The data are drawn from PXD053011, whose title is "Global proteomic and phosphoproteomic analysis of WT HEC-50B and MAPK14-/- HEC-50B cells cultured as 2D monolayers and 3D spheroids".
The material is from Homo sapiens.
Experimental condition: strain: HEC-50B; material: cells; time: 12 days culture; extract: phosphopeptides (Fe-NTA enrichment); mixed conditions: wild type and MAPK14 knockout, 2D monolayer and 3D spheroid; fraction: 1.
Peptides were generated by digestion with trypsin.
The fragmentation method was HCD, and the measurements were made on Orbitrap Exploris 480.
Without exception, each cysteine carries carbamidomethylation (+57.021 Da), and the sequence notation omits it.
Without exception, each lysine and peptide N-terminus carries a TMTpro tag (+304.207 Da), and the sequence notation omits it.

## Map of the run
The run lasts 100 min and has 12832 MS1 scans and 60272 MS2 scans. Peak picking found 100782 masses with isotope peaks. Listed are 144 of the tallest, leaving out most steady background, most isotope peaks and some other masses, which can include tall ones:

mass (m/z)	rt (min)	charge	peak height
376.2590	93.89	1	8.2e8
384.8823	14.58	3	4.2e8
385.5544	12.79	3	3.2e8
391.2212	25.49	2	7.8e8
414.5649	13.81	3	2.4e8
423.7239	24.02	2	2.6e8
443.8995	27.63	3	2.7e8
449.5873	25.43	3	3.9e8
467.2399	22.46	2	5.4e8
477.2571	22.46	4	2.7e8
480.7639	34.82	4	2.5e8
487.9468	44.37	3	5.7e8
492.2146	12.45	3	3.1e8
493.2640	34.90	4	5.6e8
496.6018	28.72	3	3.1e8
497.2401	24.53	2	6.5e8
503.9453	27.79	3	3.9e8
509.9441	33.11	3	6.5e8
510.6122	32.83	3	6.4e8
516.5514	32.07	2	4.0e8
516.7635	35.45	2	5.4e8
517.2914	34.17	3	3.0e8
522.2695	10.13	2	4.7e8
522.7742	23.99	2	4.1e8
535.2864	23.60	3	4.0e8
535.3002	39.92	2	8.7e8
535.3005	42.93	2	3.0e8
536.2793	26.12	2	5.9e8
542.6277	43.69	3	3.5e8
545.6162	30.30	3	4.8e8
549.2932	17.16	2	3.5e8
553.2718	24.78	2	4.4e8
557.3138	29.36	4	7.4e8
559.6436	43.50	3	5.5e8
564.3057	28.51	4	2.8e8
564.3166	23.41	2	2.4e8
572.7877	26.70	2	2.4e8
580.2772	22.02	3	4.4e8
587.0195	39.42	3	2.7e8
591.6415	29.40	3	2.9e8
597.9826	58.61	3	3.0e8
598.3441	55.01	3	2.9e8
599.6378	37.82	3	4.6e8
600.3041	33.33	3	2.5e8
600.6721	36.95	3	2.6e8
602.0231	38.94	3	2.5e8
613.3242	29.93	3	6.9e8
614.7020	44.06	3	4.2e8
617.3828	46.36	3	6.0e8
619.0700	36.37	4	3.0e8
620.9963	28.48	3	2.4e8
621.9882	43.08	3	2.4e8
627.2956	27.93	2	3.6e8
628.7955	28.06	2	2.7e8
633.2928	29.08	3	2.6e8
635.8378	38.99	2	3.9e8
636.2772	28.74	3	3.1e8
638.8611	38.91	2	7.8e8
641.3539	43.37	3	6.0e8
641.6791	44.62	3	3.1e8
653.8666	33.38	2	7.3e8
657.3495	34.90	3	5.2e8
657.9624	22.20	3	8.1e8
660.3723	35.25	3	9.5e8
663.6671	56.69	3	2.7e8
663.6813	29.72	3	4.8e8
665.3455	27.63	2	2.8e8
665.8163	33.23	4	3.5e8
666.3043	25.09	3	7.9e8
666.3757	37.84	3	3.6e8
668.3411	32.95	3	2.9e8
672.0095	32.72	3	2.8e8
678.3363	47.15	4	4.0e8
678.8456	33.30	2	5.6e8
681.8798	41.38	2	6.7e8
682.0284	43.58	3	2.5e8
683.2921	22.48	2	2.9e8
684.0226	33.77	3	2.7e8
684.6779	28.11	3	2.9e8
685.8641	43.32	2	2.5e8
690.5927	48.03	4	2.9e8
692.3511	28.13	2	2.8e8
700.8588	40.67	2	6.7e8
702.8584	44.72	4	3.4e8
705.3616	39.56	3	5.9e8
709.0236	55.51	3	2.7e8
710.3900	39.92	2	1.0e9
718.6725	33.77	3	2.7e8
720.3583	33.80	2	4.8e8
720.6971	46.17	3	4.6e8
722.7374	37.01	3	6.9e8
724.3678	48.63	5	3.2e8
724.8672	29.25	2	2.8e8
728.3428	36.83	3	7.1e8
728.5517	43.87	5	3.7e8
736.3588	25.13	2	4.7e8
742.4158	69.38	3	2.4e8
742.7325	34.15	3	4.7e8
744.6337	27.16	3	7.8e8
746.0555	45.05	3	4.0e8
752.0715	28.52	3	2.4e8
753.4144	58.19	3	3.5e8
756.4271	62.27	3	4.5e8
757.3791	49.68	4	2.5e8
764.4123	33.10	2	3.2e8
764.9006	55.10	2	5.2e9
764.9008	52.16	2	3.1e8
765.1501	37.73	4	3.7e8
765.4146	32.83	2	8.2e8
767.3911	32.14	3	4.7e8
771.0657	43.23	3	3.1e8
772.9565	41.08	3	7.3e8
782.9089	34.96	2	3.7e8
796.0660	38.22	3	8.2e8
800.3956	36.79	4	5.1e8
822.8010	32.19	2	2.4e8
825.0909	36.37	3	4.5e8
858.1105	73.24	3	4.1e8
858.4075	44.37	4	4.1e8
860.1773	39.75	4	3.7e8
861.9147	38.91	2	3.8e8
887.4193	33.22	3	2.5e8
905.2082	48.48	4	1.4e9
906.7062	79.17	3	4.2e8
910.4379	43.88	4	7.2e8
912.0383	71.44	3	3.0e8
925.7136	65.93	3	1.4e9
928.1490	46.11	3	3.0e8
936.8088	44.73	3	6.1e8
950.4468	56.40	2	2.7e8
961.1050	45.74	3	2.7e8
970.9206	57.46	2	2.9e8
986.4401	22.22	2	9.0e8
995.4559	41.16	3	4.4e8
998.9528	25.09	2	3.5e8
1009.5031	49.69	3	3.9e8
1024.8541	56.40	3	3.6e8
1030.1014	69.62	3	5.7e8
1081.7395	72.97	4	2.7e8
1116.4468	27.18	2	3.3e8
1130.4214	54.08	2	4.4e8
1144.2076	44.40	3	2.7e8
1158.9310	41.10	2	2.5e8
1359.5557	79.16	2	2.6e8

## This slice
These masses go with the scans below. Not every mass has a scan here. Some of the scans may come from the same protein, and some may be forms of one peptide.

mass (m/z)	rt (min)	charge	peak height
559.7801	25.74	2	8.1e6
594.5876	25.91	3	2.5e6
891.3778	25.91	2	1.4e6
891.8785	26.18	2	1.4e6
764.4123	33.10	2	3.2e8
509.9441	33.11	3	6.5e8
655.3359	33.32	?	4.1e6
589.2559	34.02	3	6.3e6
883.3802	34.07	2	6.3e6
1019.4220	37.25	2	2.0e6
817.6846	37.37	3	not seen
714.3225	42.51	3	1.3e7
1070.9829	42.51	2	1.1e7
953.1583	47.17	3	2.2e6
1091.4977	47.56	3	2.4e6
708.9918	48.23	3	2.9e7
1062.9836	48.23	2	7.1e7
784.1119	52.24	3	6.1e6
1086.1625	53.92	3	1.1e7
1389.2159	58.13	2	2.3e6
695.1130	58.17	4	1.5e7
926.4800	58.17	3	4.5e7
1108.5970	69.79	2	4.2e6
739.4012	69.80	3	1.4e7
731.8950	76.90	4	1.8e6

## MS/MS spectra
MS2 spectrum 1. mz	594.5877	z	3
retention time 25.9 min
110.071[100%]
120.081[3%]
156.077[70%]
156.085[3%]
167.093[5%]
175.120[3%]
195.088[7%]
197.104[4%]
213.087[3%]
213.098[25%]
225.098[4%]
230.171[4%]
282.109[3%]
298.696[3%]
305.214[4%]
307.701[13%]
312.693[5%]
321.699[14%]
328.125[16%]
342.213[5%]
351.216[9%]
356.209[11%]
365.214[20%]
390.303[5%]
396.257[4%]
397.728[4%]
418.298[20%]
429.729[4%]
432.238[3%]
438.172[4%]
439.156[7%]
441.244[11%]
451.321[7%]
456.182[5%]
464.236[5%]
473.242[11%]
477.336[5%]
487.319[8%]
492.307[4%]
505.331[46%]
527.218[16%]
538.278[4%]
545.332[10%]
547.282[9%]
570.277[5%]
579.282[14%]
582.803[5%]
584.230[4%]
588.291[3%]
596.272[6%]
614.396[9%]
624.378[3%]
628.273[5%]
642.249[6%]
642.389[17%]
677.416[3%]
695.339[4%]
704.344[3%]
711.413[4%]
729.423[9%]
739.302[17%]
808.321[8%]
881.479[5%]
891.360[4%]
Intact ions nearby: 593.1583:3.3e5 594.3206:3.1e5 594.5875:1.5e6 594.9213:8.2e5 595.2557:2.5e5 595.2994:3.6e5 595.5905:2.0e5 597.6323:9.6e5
Candidate: LSHSM[+15.9949]S[+79.9663]PDAQDGH
Confidence in the match: high
Alternative assignments: LSHS[+79.9663]M[+15.9949]SPDAQDGH [very low]
Too few site-determining ions to place the modification firmly.
Explained peaks for the first candidate: {"imm(H)": 110.071, "y1": 156.077, "y2-H2O": 195.088, "int(SH-CO)": 197.104, "int(PD)": 213.087, "y2": 213.098, "int(SH)": 225.098, "cleaved tag": 305.214, "b3-H2O++": 312.693, "b3++": 321.699, "y3": 328.125, "b4-H2O++": 356.209, "b4++": 365.214, "a1": 390.303, "b1": 418.298, "b5-H2O++": 429.729, "y4-H2O": 438.172, "y4-NH3": 439.156, "y4": 456.182, "b6-H3PO4++": 473.242, "a2": 477.336, "b2-H2O": 487.319, "b2": 505.331, "y5": 527.218, "b8-H3PO4++": 579.282, "int(PDAQDG)": 584.230, "a3": 614.396, "b3-H2O": 624.378, "b8++": 628.273, "y6": 642.249, "b3": 642.389, "b4-H2O": 711.413, "b4": 729.423, "y7": 739.302, "y8-H3PO4": 808.321}

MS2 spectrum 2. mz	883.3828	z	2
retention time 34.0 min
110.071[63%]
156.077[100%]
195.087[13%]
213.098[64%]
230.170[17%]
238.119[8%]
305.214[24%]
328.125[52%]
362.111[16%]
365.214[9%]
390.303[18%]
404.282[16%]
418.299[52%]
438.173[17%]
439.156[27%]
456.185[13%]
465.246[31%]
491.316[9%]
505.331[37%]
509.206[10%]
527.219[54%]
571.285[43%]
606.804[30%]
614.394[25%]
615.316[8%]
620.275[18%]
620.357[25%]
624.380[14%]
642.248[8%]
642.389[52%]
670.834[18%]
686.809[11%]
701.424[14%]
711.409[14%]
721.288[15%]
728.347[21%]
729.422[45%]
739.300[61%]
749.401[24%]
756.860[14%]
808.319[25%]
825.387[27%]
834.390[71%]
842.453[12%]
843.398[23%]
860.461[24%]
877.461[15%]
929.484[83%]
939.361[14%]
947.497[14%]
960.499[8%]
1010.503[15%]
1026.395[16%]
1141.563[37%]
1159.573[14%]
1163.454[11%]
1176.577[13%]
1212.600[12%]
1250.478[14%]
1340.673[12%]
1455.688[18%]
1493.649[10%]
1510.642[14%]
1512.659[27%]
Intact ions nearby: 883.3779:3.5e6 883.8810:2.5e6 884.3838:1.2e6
Compared with scan 1, this peptide measures about 15.99 Da lighter. Recurring here: scan 1's b4, y1, y2, y3, y4, y5, y6 and y7. Moved by the same mass, divided by the ion's charge: that scan's b8++ to 620.275.
Candidate: LSHSMS[+79.9663]PDAQDGH
Confidence in the match: very high
Alternative assignments: none close
Explained peaks: {"imm(H)": 110.071, "y1": 156.077, "y2-H2O": 195.087, "y2": 213.098, "cleaved tag": 305.214, "y3": 328.125, "a1": 390.303, "b1": 418.299, "y4-H2O": 438.173, "y4-NH3": 439.156, "y4": 456.185, "b6-H3PO4++": 465.246, "b2": 505.331, "y5-H2O": 509.206, "y5": 527.219, "b8-H3PO4++": 571.285, "b9-H3PO4++": 606.804, "a3": 614.394, "b8++": 620.275, "b3-H2O": 624.380, "y6": 642.248, "b3": 642.389, "b10-H3PO4++": 670.834, "a4": 701.424, "b4-H2O": 711.409, "y7-H2O": 721.288, "b11-H3PO4++": 728.347, "b4": 729.422, "y7": 739.300, "b12-H3PO4++": 756.860, "y8-H3PO4": 808.319, "p-H3PO4++": 834.390, "b5-H2O": 842.453, "b5": 860.461, "b6-H3PO4": 929.484, "y9-H3PO4": 939.361, "y10-H3PO4": 1026.395, "b8-H3PO4": 1141.563, "y11-H3PO4": 1163.454, "b9-H3PO4": 1212.600, "y12-H3PO4": 1250.478, "b11-H3PO4": 1455.688}

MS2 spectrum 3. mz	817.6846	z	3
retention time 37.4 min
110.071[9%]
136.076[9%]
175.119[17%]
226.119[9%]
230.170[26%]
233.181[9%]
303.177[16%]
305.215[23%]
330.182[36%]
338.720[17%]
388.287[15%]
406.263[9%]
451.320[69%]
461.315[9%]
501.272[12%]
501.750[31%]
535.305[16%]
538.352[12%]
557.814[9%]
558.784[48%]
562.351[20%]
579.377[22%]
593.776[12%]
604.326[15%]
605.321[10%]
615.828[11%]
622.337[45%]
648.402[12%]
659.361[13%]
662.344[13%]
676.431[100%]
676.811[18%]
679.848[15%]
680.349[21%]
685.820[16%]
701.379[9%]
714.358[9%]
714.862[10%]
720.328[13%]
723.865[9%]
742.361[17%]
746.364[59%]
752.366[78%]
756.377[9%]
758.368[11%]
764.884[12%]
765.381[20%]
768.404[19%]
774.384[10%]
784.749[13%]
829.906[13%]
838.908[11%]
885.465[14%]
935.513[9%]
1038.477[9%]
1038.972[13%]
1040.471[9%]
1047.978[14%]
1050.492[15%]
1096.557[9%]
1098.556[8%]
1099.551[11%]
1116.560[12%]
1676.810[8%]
Candidate: TESPPS[+79.9663]PSS[+79.9663]DVEDAREQR
Confidence in the match: high
Alternative assignments: TESPPS[+79.9663]PS[+79.9663]SDVEDAREQR [very low]
Too few site-determining ions to place the modification firmly.
Explained peaks for the first candidate: {"y1": 175.119, "y2": 303.177, "cleaved tag": 305.215, "y5++": 330.182, "b1": 406.263, "y8++": 501.750, "b2": 535.305, "y10-H3PO4++": 593.776, "b3-H2O": 604.326, "b3": 622.337, "y5": 659.361, "y12-H3PO4++": 685.820, "b4-H2O": 701.379, "y6-H2O": 756.377, "y6": 774.384, "b6-H3PO4": 885.465}

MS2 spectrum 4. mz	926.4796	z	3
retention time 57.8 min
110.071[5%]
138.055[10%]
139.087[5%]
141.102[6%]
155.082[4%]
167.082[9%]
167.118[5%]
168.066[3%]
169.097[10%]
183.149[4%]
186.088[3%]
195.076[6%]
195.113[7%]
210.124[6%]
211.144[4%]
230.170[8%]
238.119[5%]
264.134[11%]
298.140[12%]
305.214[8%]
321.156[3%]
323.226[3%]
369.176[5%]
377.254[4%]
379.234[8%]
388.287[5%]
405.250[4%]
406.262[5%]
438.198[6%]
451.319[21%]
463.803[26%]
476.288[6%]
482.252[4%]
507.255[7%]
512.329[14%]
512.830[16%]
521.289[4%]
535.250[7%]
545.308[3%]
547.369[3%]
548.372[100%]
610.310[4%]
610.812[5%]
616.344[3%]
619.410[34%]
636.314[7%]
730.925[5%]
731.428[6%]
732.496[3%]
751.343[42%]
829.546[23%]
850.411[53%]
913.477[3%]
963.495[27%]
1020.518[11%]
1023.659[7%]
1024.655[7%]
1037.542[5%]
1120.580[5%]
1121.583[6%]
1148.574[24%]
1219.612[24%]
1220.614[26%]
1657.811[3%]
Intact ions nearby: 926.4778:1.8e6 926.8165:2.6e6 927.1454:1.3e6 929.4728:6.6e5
Candidate: TDDDVIGQAPAEAS[+79.9663]PPPIAPK
Confidence in the match: very high
Alternative assignments: none close
Explained peaks: {"int(AP-CO)": 141.102, "int(PP-CO)": 167.118, "int(AP)": 169.097, "int(PI-CO)": 183.149, "int(GQ)": 186.088, "int(PP)": 195.113, "int(PI)": 211.144, "int(PAE)": 298.140, "cleaved tag": 305.214, "int(APAE)": 369.176, "int(PPIA)": 379.234, "int(PPPI)": 405.250, "b1": 406.262, "y1": 451.319, "y6++": 463.803, "int(PPPIA)": 476.288, "y7++": 512.329, "y7++ M+1": 512.830, "b2": 521.289, "y2": 548.372, "y3": 619.410, "b3": 636.314, "y12-H3PO4++": 730.925, "y12-H3PO4++ M+1": 731.428, "y4": 732.496, "b4": 751.343, "y5": 829.546, "b5": 850.411, "b6": 963.495, "b7": 1020.518, "y7": 1023.659, "y7 M+1": 1024.655, "a8": 1120.580, "a8 M+1": 1121.583, "b8": 1148.574, "b9": 1219.612, "b9 M+1": 1220.614}

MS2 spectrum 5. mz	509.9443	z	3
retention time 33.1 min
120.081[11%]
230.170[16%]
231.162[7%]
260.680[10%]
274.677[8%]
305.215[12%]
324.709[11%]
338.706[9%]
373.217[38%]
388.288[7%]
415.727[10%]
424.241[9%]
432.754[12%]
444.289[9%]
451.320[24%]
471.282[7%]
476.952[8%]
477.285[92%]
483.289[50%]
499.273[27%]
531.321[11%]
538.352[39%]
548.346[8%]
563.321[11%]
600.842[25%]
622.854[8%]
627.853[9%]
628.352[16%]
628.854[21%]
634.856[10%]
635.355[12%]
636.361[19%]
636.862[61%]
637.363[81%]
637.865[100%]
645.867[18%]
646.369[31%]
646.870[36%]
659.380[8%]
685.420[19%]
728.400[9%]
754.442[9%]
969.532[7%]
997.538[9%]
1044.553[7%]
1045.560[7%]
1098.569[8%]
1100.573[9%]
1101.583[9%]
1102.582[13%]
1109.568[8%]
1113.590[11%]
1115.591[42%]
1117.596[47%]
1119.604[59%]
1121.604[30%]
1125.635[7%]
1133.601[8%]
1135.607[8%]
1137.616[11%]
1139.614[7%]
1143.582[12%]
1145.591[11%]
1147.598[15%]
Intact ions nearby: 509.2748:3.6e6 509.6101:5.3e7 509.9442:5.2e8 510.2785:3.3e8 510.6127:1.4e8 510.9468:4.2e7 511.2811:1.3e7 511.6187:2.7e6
Candidate: RSQS[+79.9663]FSK
Confidence in the match: very high
Alternative assignments: none close
Explained peaks: {"imm(F)": 120.081, "b1++": 231.162, "b2++": 274.677, "cleaved tag": 305.215, "b3++": 338.706, "b4-H3PO4++": 373.217, "y1": 451.320, "p-H3PO4+++": 477.285, "b2-NH3": 531.321, "y2": 538.352, "b2": 548.346, "b3-NH3": 659.380, "y3": 685.420, "y4-H3PO4": 754.442, "y6-H3PO4": 969.532}

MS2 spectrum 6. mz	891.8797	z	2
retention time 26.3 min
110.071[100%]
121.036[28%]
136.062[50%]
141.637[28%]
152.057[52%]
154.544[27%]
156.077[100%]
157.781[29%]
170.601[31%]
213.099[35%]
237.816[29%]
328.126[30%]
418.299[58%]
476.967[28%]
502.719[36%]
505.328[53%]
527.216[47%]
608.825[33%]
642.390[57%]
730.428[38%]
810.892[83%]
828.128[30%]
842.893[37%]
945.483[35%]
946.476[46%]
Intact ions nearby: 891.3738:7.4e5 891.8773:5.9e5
Candidate: LSHSM[+15.9949]S[+79.9663]PDAQDGH picked at isotope +1
Confidence in the match: moderate
Alternative assignments: LSHS[+79.9663]M[+15.9949]SPDAQDGH picked at isotope +1 [very low]
Too few site-determining ions to place the modification firmly.
Explained peaks for the first candidate: {"imm(H)": 110.071, "y1": 156.077, "y2": 213.099, "y3": 328.126, "b1": 418.299, "b2": 505.328, "y5": 527.216, "b3": 642.390, "b6-H3PO4": 945.483}

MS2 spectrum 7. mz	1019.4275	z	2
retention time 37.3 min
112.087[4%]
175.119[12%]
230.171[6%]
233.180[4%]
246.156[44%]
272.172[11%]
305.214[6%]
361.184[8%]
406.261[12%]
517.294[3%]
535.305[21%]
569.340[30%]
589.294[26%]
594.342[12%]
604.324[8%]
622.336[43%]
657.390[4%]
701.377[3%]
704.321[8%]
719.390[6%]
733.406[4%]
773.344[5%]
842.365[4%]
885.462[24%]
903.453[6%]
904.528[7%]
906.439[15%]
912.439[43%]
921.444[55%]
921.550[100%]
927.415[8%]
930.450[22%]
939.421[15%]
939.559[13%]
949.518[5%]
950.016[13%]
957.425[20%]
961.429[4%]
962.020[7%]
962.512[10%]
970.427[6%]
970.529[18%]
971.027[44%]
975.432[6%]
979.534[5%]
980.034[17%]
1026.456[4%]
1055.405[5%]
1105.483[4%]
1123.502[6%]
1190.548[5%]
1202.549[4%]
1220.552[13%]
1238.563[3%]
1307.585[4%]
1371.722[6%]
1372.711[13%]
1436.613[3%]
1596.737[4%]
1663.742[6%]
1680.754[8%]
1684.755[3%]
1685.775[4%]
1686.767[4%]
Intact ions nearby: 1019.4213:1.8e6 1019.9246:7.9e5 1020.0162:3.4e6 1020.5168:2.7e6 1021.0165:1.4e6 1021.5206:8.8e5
Relative to scan 3, the neutral mass is about 413.19 Da lighter. Shared peaks include that scan's b1, b2, b3 and y1. Moved by the same mass: that scan's y6 to 361.184 (y3 here).
Candidate: TESPPS[+79.9663]PSS[+79.9663]DVEDAR
Confidence in the match: high
Alternative assignments: TESPPS[+79.9663]PS[+79.9663]SDVEDAR [very low]
Too few site-determining ions to place the modification firmly.
Explained peaks for the first candidate: {"imm(R-NH3)": 112.087, "y1": 175.119, "y2": 246.156, "cleaved tag": 305.214, "y3": 361.184, "b1": 406.261, "b2-H2O": 517.294, "b2": 535.305, "y5": 589.294, "a3": 594.342, "b3-H2O": 604.324, "b3": 622.336, "b4-H2O": 701.377, "y6": 704.321, "b4": 719.390, "y7-H3PO4": 773.344, "b6-H3PO4": 885.462, "y9-H3PO4": 957.425, "p-H3PO4++": 970.427, "y9": 1055.405}

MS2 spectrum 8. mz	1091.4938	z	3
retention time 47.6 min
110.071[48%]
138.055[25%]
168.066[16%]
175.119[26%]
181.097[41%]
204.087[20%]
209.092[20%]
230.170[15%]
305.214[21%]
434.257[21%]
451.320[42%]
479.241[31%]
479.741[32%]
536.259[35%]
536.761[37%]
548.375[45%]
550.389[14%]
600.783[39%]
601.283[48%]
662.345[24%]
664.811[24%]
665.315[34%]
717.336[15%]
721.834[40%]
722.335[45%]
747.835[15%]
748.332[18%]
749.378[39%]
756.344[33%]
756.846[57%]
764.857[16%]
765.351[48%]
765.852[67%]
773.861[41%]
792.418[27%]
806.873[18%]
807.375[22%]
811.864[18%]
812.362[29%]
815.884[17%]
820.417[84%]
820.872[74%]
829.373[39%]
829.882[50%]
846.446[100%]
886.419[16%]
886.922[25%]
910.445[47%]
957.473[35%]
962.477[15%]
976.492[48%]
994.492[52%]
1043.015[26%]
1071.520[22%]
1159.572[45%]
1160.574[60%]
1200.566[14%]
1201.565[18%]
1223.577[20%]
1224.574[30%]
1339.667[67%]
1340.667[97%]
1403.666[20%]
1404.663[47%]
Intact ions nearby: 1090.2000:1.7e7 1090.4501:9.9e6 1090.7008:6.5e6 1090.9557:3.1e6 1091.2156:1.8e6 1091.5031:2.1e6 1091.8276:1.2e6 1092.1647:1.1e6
Candidate: ENNSAHNEQNSQIPT[+79.9663]PTDGPSFTVM[+15.9949]R picked at isotope +1
Confidence in the match: high
Alternative assignments: none close
Explained peaks: {"imm(H)": 110.071, "y1": 175.119, "cleaved tag": 305.214, "b1": 434.257, "b6++": 479.241, "b6++ M+1": 479.741, "b7++": 536.259, "b7++ M+1": 536.761, "b8++": 600.783, "b8++ M+1": 601.283, "b3": 662.345, "b9++": 664.811, "b9++ M+1": 665.315, "b10++": 721.834, "b10++ M+1": 722.335, "b4": 749.378, "b11-H2O++": 756.344, "b11-NH3++": 756.846, "b11++": 765.351, "b11++ M+1": 765.852, "a5": 792.418, "b5": 820.417, "b12-NH3++": 820.872, "b12++": 829.373, "b12++ M+1": 829.882, "y8-CH4SO": 846.446, "y8": 910.445, "b6": 957.473, "b7": 1071.520, "y11-CH4SO": 1159.572, "y11-CH4SO M+1": 1160.574, "b8": 1200.566, "b8 M+1": 1201.565, "y11": 1223.577, "y11 M+1": 1224.574, "y13-H3PO4": 1403.666, "y13-H3PO4 M+1": 1404.663}

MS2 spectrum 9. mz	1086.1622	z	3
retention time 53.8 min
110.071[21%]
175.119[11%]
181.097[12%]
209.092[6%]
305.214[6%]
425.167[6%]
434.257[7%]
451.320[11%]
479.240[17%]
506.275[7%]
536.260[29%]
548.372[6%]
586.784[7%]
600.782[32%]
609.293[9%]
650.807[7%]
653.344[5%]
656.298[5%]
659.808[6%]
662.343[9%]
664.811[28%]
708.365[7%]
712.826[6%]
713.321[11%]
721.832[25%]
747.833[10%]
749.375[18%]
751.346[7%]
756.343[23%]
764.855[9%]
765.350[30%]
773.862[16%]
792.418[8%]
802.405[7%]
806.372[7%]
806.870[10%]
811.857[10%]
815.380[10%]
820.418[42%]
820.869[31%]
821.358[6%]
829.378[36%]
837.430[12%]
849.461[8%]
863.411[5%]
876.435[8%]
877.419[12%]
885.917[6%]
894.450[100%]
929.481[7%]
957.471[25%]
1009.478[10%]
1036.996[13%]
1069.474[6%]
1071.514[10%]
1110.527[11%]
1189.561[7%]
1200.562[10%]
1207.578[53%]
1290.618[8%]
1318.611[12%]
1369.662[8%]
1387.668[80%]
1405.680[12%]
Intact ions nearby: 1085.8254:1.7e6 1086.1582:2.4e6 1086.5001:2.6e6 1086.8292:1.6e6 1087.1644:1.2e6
Candidate: ENNSAHNEQNSQIPT[+79.9663]PTDGPSFTVMR picked at isotope +1
Confidence in the match: very high
Alternative assignments: none close
Explained peaks: {"imm(H)": 110.071, "y1": 175.119, "cleaved tag": 305.214, "b1": 434.257, "b6++": 479.240, "y4": 506.275, "b7++": 536.260, "b8++": 600.782, "y5": 653.344, "b9-NH3++": 656.298, "b3": 662.343, "b9++": 664.811, "b10-H2O++": 712.826, "b10-NH3++": 713.321, "b10++": 721.832, "b4": 749.375, "b11-H2O++": 756.343, "b11++": 765.350, "a5": 792.418, "b5-H2O": 802.405, "b5": 820.418, "b12-NH3++": 820.869, "b12++": 829.378, "y7": 837.430, "y8-H2O": 876.435, "y8-NH3": 877.419, "b13++": 885.917, "y8": 894.450, "a6": 929.481, "b6": 957.471, "y9": 1009.478, "b7": 1071.514, "y10": 1110.527, "y11-H2O": 1189.561, "b8": 1200.562, "y11": 1207.578, "y12-H3PO4": 1290.618, "y13-H3PO4": 1387.668}

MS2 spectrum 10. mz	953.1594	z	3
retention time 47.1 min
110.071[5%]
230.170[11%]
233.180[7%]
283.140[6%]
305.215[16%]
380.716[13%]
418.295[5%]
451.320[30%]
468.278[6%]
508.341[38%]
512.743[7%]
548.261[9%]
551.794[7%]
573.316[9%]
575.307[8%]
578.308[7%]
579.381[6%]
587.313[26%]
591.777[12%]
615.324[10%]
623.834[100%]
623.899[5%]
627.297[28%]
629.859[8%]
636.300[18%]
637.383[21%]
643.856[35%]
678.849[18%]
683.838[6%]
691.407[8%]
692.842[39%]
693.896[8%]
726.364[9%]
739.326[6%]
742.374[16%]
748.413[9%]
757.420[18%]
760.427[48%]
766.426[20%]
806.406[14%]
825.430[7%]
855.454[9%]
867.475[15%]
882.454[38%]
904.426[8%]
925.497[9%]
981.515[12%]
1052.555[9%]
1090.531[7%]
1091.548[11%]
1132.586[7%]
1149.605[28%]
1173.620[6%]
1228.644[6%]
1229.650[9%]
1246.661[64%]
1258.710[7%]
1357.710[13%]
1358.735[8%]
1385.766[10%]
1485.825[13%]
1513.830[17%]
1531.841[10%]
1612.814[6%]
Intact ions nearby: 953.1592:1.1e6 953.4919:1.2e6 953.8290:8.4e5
Candidate: RTES[+79.9663]PSASALVQPPANTEEGK
Confidence in the match: very high
Alternative assignments: none close
Explained peaks: {"int(PAN)": 283.140, "cleaved tag": 305.215, "b4-H3PO4++": 380.716, "y1": 451.320, "y2": 508.341, "b6-H2O++": 512.743, "b7-H2O++": 548.261, "b8-H3PO4++": 551.794, "y8++": 575.307, "b9-H3PO4++": 587.313, "b8-H2O++": 591.777, "y9-NH3++": 615.324, "y9++": 623.834, "b9-H2O++": 627.297, "b9++": 636.300, "y3": 637.383, "b10-H3PO4++": 643.856, "b10-H2O++": 683.838, "b3": 691.407, "b10++": 692.842, "b11++": 742.374, "y4-H2O": 748.413, "b12-H3PO4++": 757.420, "b4-H3PO4": 760.427, "y4": 766.426, "b12++": 806.406, "y5": 867.475, "y6": 981.515, "y7": 1052.555, "y8-NH3": 1132.586, "y8": 1149.605, "b9-H3PO4": 1173.620, "y9-H2O": 1228.644, "y9-H2O M+1": 1229.650, "y9": 1246.661, "b11-H3PO4": 1385.766, "b12-H3PO4": 1513.830}

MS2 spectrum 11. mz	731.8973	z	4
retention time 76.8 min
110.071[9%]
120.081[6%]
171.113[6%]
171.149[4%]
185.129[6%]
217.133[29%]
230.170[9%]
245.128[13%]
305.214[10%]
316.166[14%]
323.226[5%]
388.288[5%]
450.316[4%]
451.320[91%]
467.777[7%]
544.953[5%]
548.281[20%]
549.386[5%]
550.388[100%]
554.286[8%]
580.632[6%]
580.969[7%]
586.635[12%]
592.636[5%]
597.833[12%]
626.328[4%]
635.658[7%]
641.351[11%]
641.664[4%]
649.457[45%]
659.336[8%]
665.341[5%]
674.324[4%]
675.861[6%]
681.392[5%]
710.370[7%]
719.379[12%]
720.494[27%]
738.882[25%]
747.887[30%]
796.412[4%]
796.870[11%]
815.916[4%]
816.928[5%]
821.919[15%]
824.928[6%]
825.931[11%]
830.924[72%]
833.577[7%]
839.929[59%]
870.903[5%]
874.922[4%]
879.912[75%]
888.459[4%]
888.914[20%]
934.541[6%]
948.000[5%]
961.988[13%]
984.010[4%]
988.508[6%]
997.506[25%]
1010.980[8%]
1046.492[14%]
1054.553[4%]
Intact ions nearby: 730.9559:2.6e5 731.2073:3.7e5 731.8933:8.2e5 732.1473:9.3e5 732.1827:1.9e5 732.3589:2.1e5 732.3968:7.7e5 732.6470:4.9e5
Candidate: TFGAPRPYSS[+79.9663]SGPSPFALAVVK
Confidence in the match: moderate
Alternative assignments: TFGAPRPYS[+79.9663]SSGPSPFALAVVK [very low]; TFGAPRPYSSS[+79.9663]GPSPFALAVVK [very low]
Too few site-determining ions to place the modification firmly.
Explained peaks for the first candidate: {"imm(F)": 120.081, "int(AV)": 171.113, "int(AL)": 185.129, "int(PF-CO)": 217.133, "int(PF)": 245.128, "cleaved tag": 305.214, "int(PFA)": 316.166, "y1": 451.320, "b6++": 467.777, "y2": 550.388, "b8++": 597.833, "b9++": 641.351, "y3": 649.457, "b10-H3PO4++": 675.861, "b4": 681.392, "b11-H3PO4++": 719.379, "y4": 720.494, "b12-H3PO4++": 747.887, "b13-H3PO4++": 796.412, "b12++": 796.870, "y5": 833.577, "b14-H3PO4++": 839.929, "b14-H2O++": 879.912, "b15-H3PO4++": 888.459, "b14++": 888.914, "b6": 934.541, "b16-H3PO4++": 961.988, "b17-H3PO4++": 997.506, "b16++": 1010.980, "b17++": 1046.492}

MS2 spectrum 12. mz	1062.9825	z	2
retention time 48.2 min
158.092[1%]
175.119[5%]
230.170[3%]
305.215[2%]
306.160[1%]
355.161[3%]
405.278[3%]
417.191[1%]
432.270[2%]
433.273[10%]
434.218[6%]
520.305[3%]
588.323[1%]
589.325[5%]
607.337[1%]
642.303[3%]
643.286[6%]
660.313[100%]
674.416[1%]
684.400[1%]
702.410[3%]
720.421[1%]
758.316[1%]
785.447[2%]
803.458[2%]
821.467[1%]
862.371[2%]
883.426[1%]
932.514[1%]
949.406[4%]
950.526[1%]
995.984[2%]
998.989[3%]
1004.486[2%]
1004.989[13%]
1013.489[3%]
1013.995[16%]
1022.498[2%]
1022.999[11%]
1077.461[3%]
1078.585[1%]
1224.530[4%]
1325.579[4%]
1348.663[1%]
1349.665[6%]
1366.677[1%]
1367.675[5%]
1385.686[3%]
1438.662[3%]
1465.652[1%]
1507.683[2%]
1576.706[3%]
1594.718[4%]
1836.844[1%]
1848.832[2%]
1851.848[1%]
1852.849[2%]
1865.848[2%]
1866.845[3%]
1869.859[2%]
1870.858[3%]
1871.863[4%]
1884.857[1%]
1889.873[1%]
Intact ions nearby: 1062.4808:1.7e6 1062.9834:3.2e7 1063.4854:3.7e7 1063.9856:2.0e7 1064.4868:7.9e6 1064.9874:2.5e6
Candidate: QSS[+79.9663]LTFQSSDPEQMR
Confidence in the match: high
Alternative assignments: QSSLT[+79.9663]FQSSDPEQMR [very low]
Too few site-determining ions to place the modification firmly.
Explained peaks for the first candidate: {"y1-NH3": 158.092, "y1": 175.119, "cleaved tag": 305.215, "y2": 306.160, "int(PEQ)": 355.161, "a1": 405.278, "y3-NH3": 417.191, "b1": 433.273, "y3": 434.218, "b2": 520.305, "b3-H3PO4": 589.325, "y5-H2O": 642.303, "y5-NH3": 643.286, "y5": 660.313, "b4-H3PO4": 702.410, "y6-NH3": 758.316, "b5-H3PO4": 803.458, "y7": 862.371, "b5-H2O": 883.426, "y8": 949.406, "b6-H3PO4": 950.526, "p-H3PO4++": 1013.995, "y9": 1077.461, "b7-H3PO4": 1078.585, "y10": 1224.530, "y11": 1325.579, "b10-H3PO4": 1367.675, "y12": 1438.662, "b10": 1465.652, "y13-H3PO4": 1507.683, "y14-H3PO4": 1594.718}

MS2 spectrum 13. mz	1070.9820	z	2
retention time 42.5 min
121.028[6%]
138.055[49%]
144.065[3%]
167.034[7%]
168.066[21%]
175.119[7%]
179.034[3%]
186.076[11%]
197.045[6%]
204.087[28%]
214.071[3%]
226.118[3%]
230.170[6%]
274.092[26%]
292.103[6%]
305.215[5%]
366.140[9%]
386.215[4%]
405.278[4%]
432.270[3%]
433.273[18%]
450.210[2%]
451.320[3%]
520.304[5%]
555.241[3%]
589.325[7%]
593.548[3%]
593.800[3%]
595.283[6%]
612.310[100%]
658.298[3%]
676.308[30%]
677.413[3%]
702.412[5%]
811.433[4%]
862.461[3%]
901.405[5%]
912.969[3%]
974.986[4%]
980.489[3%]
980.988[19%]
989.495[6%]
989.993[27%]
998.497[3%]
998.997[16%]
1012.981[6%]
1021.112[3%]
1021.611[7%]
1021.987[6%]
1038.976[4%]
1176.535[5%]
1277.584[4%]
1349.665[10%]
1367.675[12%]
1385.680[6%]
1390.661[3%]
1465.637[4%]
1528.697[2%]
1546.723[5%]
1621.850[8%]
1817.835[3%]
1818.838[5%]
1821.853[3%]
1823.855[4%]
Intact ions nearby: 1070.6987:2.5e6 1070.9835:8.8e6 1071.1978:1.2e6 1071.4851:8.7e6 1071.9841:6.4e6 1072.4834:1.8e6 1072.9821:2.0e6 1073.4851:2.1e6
Against scan 12, the neutral mass is about 16.00 Da heavier. Recurring here: scan 12's b1, b2, b10 and y1. Moved by the same mass: scan 12's y3 to 450.210, y5 to 676.308.
Candidate: QSS[+79.9663]LTFQSSDPEQM[+15.9949]R
Confidence in the match: moderate
Alternative assignments: QSSLT[+79.9663]FQSSDPEQM[+15.9949]R [very low]; QSSLTFQSS[+79.9663]DPEQM[+15.9949]R [very low]; QSSLTFQS[+79.9663]SDPEQM[+15.9949]R [very low]
Too few site-determining ions to place the modification firmly.
Explained peaks for the first candidate: {"y1": 175.119, "cleaved tag": 305.215, "y3-CH4SO": 386.215, "a1": 405.278, "b1": 433.273, "y3": 450.210, "b2": 520.304, "b3-H3PO4": 589.325, "y5-CH4SO": 612.310, "y5-H2O": 658.298, "y5": 676.308, "b4-H3PO4": 702.412, "y8-CH4SO": 901.405, "p-H3PO4++": 1021.987, "p-CH4SO++": 1038.976, "b10-H3PO4": 1367.675, "y12-CH4SO": 1390.661, "b10": 1465.637}

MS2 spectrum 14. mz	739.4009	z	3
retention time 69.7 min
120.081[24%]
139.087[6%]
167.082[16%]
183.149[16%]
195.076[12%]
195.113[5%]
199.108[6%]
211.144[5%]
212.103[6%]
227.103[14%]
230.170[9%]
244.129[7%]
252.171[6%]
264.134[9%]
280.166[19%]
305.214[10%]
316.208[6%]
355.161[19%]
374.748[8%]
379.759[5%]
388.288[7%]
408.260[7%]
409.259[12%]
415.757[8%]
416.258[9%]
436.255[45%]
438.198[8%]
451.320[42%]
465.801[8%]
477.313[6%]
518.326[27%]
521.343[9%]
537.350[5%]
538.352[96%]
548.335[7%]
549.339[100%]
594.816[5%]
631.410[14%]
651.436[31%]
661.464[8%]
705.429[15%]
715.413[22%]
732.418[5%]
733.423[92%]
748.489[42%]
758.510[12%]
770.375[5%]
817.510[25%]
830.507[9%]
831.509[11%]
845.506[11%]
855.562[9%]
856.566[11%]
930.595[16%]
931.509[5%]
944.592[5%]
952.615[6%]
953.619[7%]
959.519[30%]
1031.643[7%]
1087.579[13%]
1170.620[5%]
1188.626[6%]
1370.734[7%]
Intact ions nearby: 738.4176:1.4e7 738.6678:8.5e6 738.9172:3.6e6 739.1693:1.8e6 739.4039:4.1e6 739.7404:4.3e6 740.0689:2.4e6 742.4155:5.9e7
Candidate: MLPSPEQTLS[+79.9663]PLSK
Confidence in the match: very high
Alternative assignments: none close
Explained peaks: {"int(LP-CO)": 183.149, "int(PE-CO)": 199.108, "int(LP)": 211.144, "int(PE)": 227.103, "cleaved tag": 305.214, "int(PEQ)": 355.161, "y4++": 374.748, "a1": 408.260, "y5-H3PO4++": 409.259, "b1": 436.255, "y1": 451.320, "y6-H3PO4++": 465.801, "a2": 521.343, "y2": 538.352, "b2": 549.339, "y3": 651.436, "a4": 705.429, "b4-H2O": 715.413, "b4": 733.423, "y4": 748.489, "y5-H3PO4": 817.510, "y6-H3PO4": 930.595, "b6": 959.519, "y7-H3PO4": 1031.643, "b7": 1087.579, "b8-H2O": 1170.620, "b8": 1188.626, "b10-H3PO4": 1370.734}

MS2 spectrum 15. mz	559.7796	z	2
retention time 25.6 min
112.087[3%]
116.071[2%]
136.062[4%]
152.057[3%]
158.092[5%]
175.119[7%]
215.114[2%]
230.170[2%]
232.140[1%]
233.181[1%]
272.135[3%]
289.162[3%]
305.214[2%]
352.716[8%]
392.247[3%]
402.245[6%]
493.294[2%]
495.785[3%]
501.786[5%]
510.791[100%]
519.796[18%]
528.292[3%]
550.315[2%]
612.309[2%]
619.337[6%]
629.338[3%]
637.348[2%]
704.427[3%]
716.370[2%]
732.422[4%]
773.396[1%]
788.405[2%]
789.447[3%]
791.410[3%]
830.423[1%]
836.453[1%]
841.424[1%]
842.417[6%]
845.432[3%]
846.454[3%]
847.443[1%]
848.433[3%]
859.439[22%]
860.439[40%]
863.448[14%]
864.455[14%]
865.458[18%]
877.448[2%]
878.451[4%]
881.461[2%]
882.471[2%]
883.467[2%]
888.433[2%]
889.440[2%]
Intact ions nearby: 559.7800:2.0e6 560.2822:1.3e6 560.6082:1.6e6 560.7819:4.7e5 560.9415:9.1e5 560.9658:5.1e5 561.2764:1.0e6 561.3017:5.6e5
Candidate: STGS[+79.9663]LGGR
Confidence in the match: very high
Alternative assignments: none close
Explained peaks: {"imm(R-NH3)": 112.087, "y1-NH3": 158.092, "y1": 175.119, "y2-NH3": 215.114, "y2": 232.140, "y3-NH3": 272.135, "y3": 289.162, "cleaved tag": 305.214, "b1": 392.247, "y4": 402.245, "b2": 493.294, "p-H3PO4++": 510.791, "y6-H3PO4": 528.292, "b3": 550.315, "b4-H3PO4": 619.337, "y7-H3PO4": 629.338, "b5-H3PO4": 732.422, "b6-H3PO4": 789.447}

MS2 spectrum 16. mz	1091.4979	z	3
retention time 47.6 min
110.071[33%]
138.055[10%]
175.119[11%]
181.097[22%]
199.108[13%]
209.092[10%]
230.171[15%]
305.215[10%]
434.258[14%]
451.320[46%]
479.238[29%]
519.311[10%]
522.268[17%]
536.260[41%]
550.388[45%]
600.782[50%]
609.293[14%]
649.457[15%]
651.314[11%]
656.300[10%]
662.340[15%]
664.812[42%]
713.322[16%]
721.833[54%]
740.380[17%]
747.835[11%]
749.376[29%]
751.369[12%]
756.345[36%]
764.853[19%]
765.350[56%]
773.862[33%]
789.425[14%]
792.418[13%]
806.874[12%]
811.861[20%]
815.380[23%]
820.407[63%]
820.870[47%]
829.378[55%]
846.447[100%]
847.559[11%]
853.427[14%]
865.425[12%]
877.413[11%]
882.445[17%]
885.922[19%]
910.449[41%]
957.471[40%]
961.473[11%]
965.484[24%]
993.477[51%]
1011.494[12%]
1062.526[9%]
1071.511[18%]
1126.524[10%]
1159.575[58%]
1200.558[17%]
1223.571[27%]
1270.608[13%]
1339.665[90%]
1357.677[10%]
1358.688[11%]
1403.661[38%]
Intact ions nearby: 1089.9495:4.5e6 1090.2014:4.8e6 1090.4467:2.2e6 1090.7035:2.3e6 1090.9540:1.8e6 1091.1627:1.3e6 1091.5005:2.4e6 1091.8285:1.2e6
Candidate: ENNSAHNEQNSQIPT[+79.9663]PTDGPSFTVM[+15.9949]R picked at isotope +1
Confidence in the match: very high
Alternative assignments: none close
Explained peaks: {"imm(H)": 110.071, "y1": 175.119, "int(PT-H2O)": 181.097, "int(PT)": 199.108, "cleaved tag": 305.215, "b1": 434.258, "b6++": 479.238, "y4": 522.268, "b7++": 536.260, "b8++": 600.782, "b9-NH3++": 656.300, "b3": 662.340, "b9++": 664.812, "b10-NH3++": 713.322, "b10++": 721.833, "b4": 749.376, "b11-H2O++": 756.345, "b11++": 765.350, "y7-CH4SO": 789.425, "a5": 792.418, "b5": 820.407, "b12-NH3++": 820.870, "b12++": 829.378, "y8-CH4SO": 846.447, "y7": 853.427, "b13-NH3++": 877.413, "b13++": 885.922, "y8": 910.449, "b6": 957.471, "y9-CH4SO": 961.473, "y10-CH4SO": 1062.526, "b7": 1071.511, "y10": 1126.524, "y11-CH4SO": 1159.575, "b8": 1200.558, "y11": 1223.571, "y13-H3PO4": 1403.661}

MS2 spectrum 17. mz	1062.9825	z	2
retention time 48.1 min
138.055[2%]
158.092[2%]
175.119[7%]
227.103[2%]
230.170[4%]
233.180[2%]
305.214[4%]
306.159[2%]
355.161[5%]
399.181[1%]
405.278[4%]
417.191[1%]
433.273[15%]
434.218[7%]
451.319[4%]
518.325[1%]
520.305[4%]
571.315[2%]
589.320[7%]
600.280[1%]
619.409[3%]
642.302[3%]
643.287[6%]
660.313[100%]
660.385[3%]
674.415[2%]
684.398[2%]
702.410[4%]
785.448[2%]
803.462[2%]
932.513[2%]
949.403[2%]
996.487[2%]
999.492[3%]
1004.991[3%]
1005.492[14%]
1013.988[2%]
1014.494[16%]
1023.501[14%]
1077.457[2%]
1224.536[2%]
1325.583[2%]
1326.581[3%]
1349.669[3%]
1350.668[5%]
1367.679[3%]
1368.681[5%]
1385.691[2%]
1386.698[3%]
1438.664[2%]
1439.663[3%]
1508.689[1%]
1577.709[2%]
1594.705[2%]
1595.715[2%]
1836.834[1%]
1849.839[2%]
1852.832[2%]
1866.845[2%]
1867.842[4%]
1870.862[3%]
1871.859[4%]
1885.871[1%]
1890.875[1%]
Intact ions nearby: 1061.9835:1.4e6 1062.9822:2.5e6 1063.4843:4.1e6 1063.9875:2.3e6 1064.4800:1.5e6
The same precursor as scan 12 and at about the same time. Recurring here: that scan's y2, y3, y5, y8, y9, y10, y11 and y12.
Candidate: QSS[+79.9663]LTFQSSDPEQMR
Confidence in the match: high
Alternative assignments: none close
Explained peaks: {"y1-NH3": 158.092, "y1": 175.119, "int(PE)": 227.103, "cleaved tag": 305.214, "y2": 306.159, "int(PEQ)": 355.161, "a1": 405.278, "y3-NH3": 417.191, "b1": 433.273, "y3": 434.218, "b2": 520.305, "y5-H2O": 642.302, "y5-NH3": 643.287, "y5": 660.313, "b4-H3PO4": 702.410, "b5-H3PO4": 803.462, "y8": 949.403, "p-H3PO4++": 1013.988, "y9": 1077.457, "y10": 1224.536, "y11": 1325.583, "b10-H3PO4": 1367.679, "b10-H3PO4 M+1": 1368.681, "y12": 1438.664, "y12 M+1": 1439.663, "y14-H3PO4": 1594.705, "y14-H3PO4 M+1": 1595.715}

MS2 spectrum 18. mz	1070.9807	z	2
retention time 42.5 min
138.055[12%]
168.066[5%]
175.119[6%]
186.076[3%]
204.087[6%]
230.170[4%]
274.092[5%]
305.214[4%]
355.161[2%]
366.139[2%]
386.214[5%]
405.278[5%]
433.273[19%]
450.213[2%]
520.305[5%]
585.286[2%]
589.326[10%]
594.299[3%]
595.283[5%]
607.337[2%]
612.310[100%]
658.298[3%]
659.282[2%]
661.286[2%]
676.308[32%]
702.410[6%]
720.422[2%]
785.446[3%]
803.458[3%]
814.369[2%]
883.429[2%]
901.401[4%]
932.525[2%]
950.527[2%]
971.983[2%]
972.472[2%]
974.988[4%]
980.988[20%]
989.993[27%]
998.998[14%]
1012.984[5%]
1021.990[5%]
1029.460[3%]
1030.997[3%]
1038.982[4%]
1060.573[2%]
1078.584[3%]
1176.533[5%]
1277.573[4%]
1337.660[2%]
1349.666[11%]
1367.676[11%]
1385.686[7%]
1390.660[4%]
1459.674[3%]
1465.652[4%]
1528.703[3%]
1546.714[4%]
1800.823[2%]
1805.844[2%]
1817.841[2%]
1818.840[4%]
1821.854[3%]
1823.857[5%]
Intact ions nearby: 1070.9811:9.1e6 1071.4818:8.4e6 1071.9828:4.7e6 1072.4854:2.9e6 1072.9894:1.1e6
Against scan 12, the neutral mass is about 16.00 Da heavier. Shared peaks include scan 12's b1, b2, b10 and y1. Moved by the same mass: that scan's y3 to 450.213, y5 to 676.308.
Candidate: QSSLT[+79.9663]FQSSDPEQM[+15.9949]R
Confidence in the match: high
Alternative assignments: QSS[+79.9663]LTFQSSDPEQM[+15.9949]R [very low]
Too few site-determining ions to place the modification firmly.
Explained peaks for the first candidate: {"y1": 175.119, "cleaved tag": 305.214, "int(PEQ)": 355.161, "y3-CH4SO": 386.214, "a1": 405.278, "b1": 433.273, "y3": 450.213, "b2": 520.305, "b3-H2O": 589.326, "b3": 607.337, "y5-CH4SO": 612.310, "y5-H2O": 658.298, "y5-NH3": 659.282, "y5": 676.308, "b4-H2O": 702.410, "b4": 720.422, "b5-H3PO4": 803.458, "y7-CH4SO": 814.369, "b5-H2O": 883.429, "y8-CH4SO": 901.401, "b6-H3PO4": 950.527, "p-H3PO4++": 1021.990, "y9-CH4SO": 1029.460, "p-CH4SO++": 1038.982, "b7-H3PO4": 1078.584, "y10-CH4SO": 1176.533, "b10-H3PO4": 1367.676, "b10": 1465.652}

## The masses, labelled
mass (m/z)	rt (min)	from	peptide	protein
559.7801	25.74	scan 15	STGS[+79.9663]LGGR	LZTS2
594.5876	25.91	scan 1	LSHSM[+15.9949]S[+79.9663]PDAQDGH (site uncertain)	COBLL1
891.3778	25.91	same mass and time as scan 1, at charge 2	LSHSM[+15.9949]S[+79.9663]PDAQDGH (site uncertain)	COBLL1
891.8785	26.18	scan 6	LSHSM[+15.9949]S[+79.9663]PDAQDGH picked at isotope +1 (site uncertain)	COBLL1
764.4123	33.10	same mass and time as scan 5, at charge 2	RSQS[+79.9663]FSK	COBLL1
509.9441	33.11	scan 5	RSQS[+79.9663]FSK	COBLL1
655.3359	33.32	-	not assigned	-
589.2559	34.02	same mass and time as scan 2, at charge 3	LSHSMS[+79.9663]PDAQDGH	COBLL1
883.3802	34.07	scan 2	LSHSMS[+79.9663]PDAQDGH	COBLL1
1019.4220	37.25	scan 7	TESPPS[+79.9663]PSS[+79.9663]DVEDAR (site uncertain)	LZTS2
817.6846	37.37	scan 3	TESPPS[+79.9663]PSS[+79.9663]DVEDAREQR (site uncertain)	LZTS2
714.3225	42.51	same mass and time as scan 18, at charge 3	QSSLT[+79.9663]FQSSDPEQM[+15.9949]R (site uncertain)	COBLL1
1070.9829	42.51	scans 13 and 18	QSSLT[+79.9663]FQSSDPEQM[+15.9949]R (site uncertain)	COBLL1
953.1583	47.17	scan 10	RTES[+79.9663]PSASALVQPPANTEEGK	COBLL1
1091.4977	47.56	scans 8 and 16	ENNSAHNEQNSQIPT[+79.9663]PTDGPSFTVM[+15.9949]R picked at isotope +1	COBLL1
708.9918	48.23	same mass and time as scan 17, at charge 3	QSS[+79.9663]LTFQSSDPEQMR	COBLL1
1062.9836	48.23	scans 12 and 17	QSS[+79.9663]LTFQSSDPEQMR	COBLL1
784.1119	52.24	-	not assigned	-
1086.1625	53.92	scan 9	ENNSAHNEQNSQIPT[+79.9663]PTDGPSFTVMR picked at isotope +1	COBLL1
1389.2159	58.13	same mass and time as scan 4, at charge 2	TDDDVIGQAPAEAS[+79.9663]PPPIAPK	COBLL1
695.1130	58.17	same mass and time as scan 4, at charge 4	TDDDVIGQAPAEAS[+79.9663]PPPIAPK	COBLL1
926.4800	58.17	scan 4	TDDDVIGQAPAEAS[+79.9663]PPPIAPK	COBLL1
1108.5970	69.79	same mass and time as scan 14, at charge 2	MLPSPEQTLS[+79.9663]PLSK	COBLL1
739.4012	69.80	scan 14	MLPSPEQTLS[+79.9663]PLSK	COBLL1
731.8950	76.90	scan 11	TFGAPRPYSS[+79.9663]SGPSPFALAVVK (site uncertain)	COBLL1

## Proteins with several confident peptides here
- Scans 1, 2, 4, 5, 6, 8, 9, 10, 11, 12, 13, 14, 16, 17 and 18: 8 peptides of Cordon-bleu protein-like 1 (COBLL1, Q53SF7). These scans cover residues 908-921, 934-954, 973-1001, 1003-1023, 1042-1082 and 1116-1128 of its 1128 residues.
- Scans 3, 7 and 15: 3 peptides of Leucine zipper putative tumor suppressor 2 (LZTS2, Q9BRK4). These scans cover residues 97-114 and 281-288 of its 669 residues.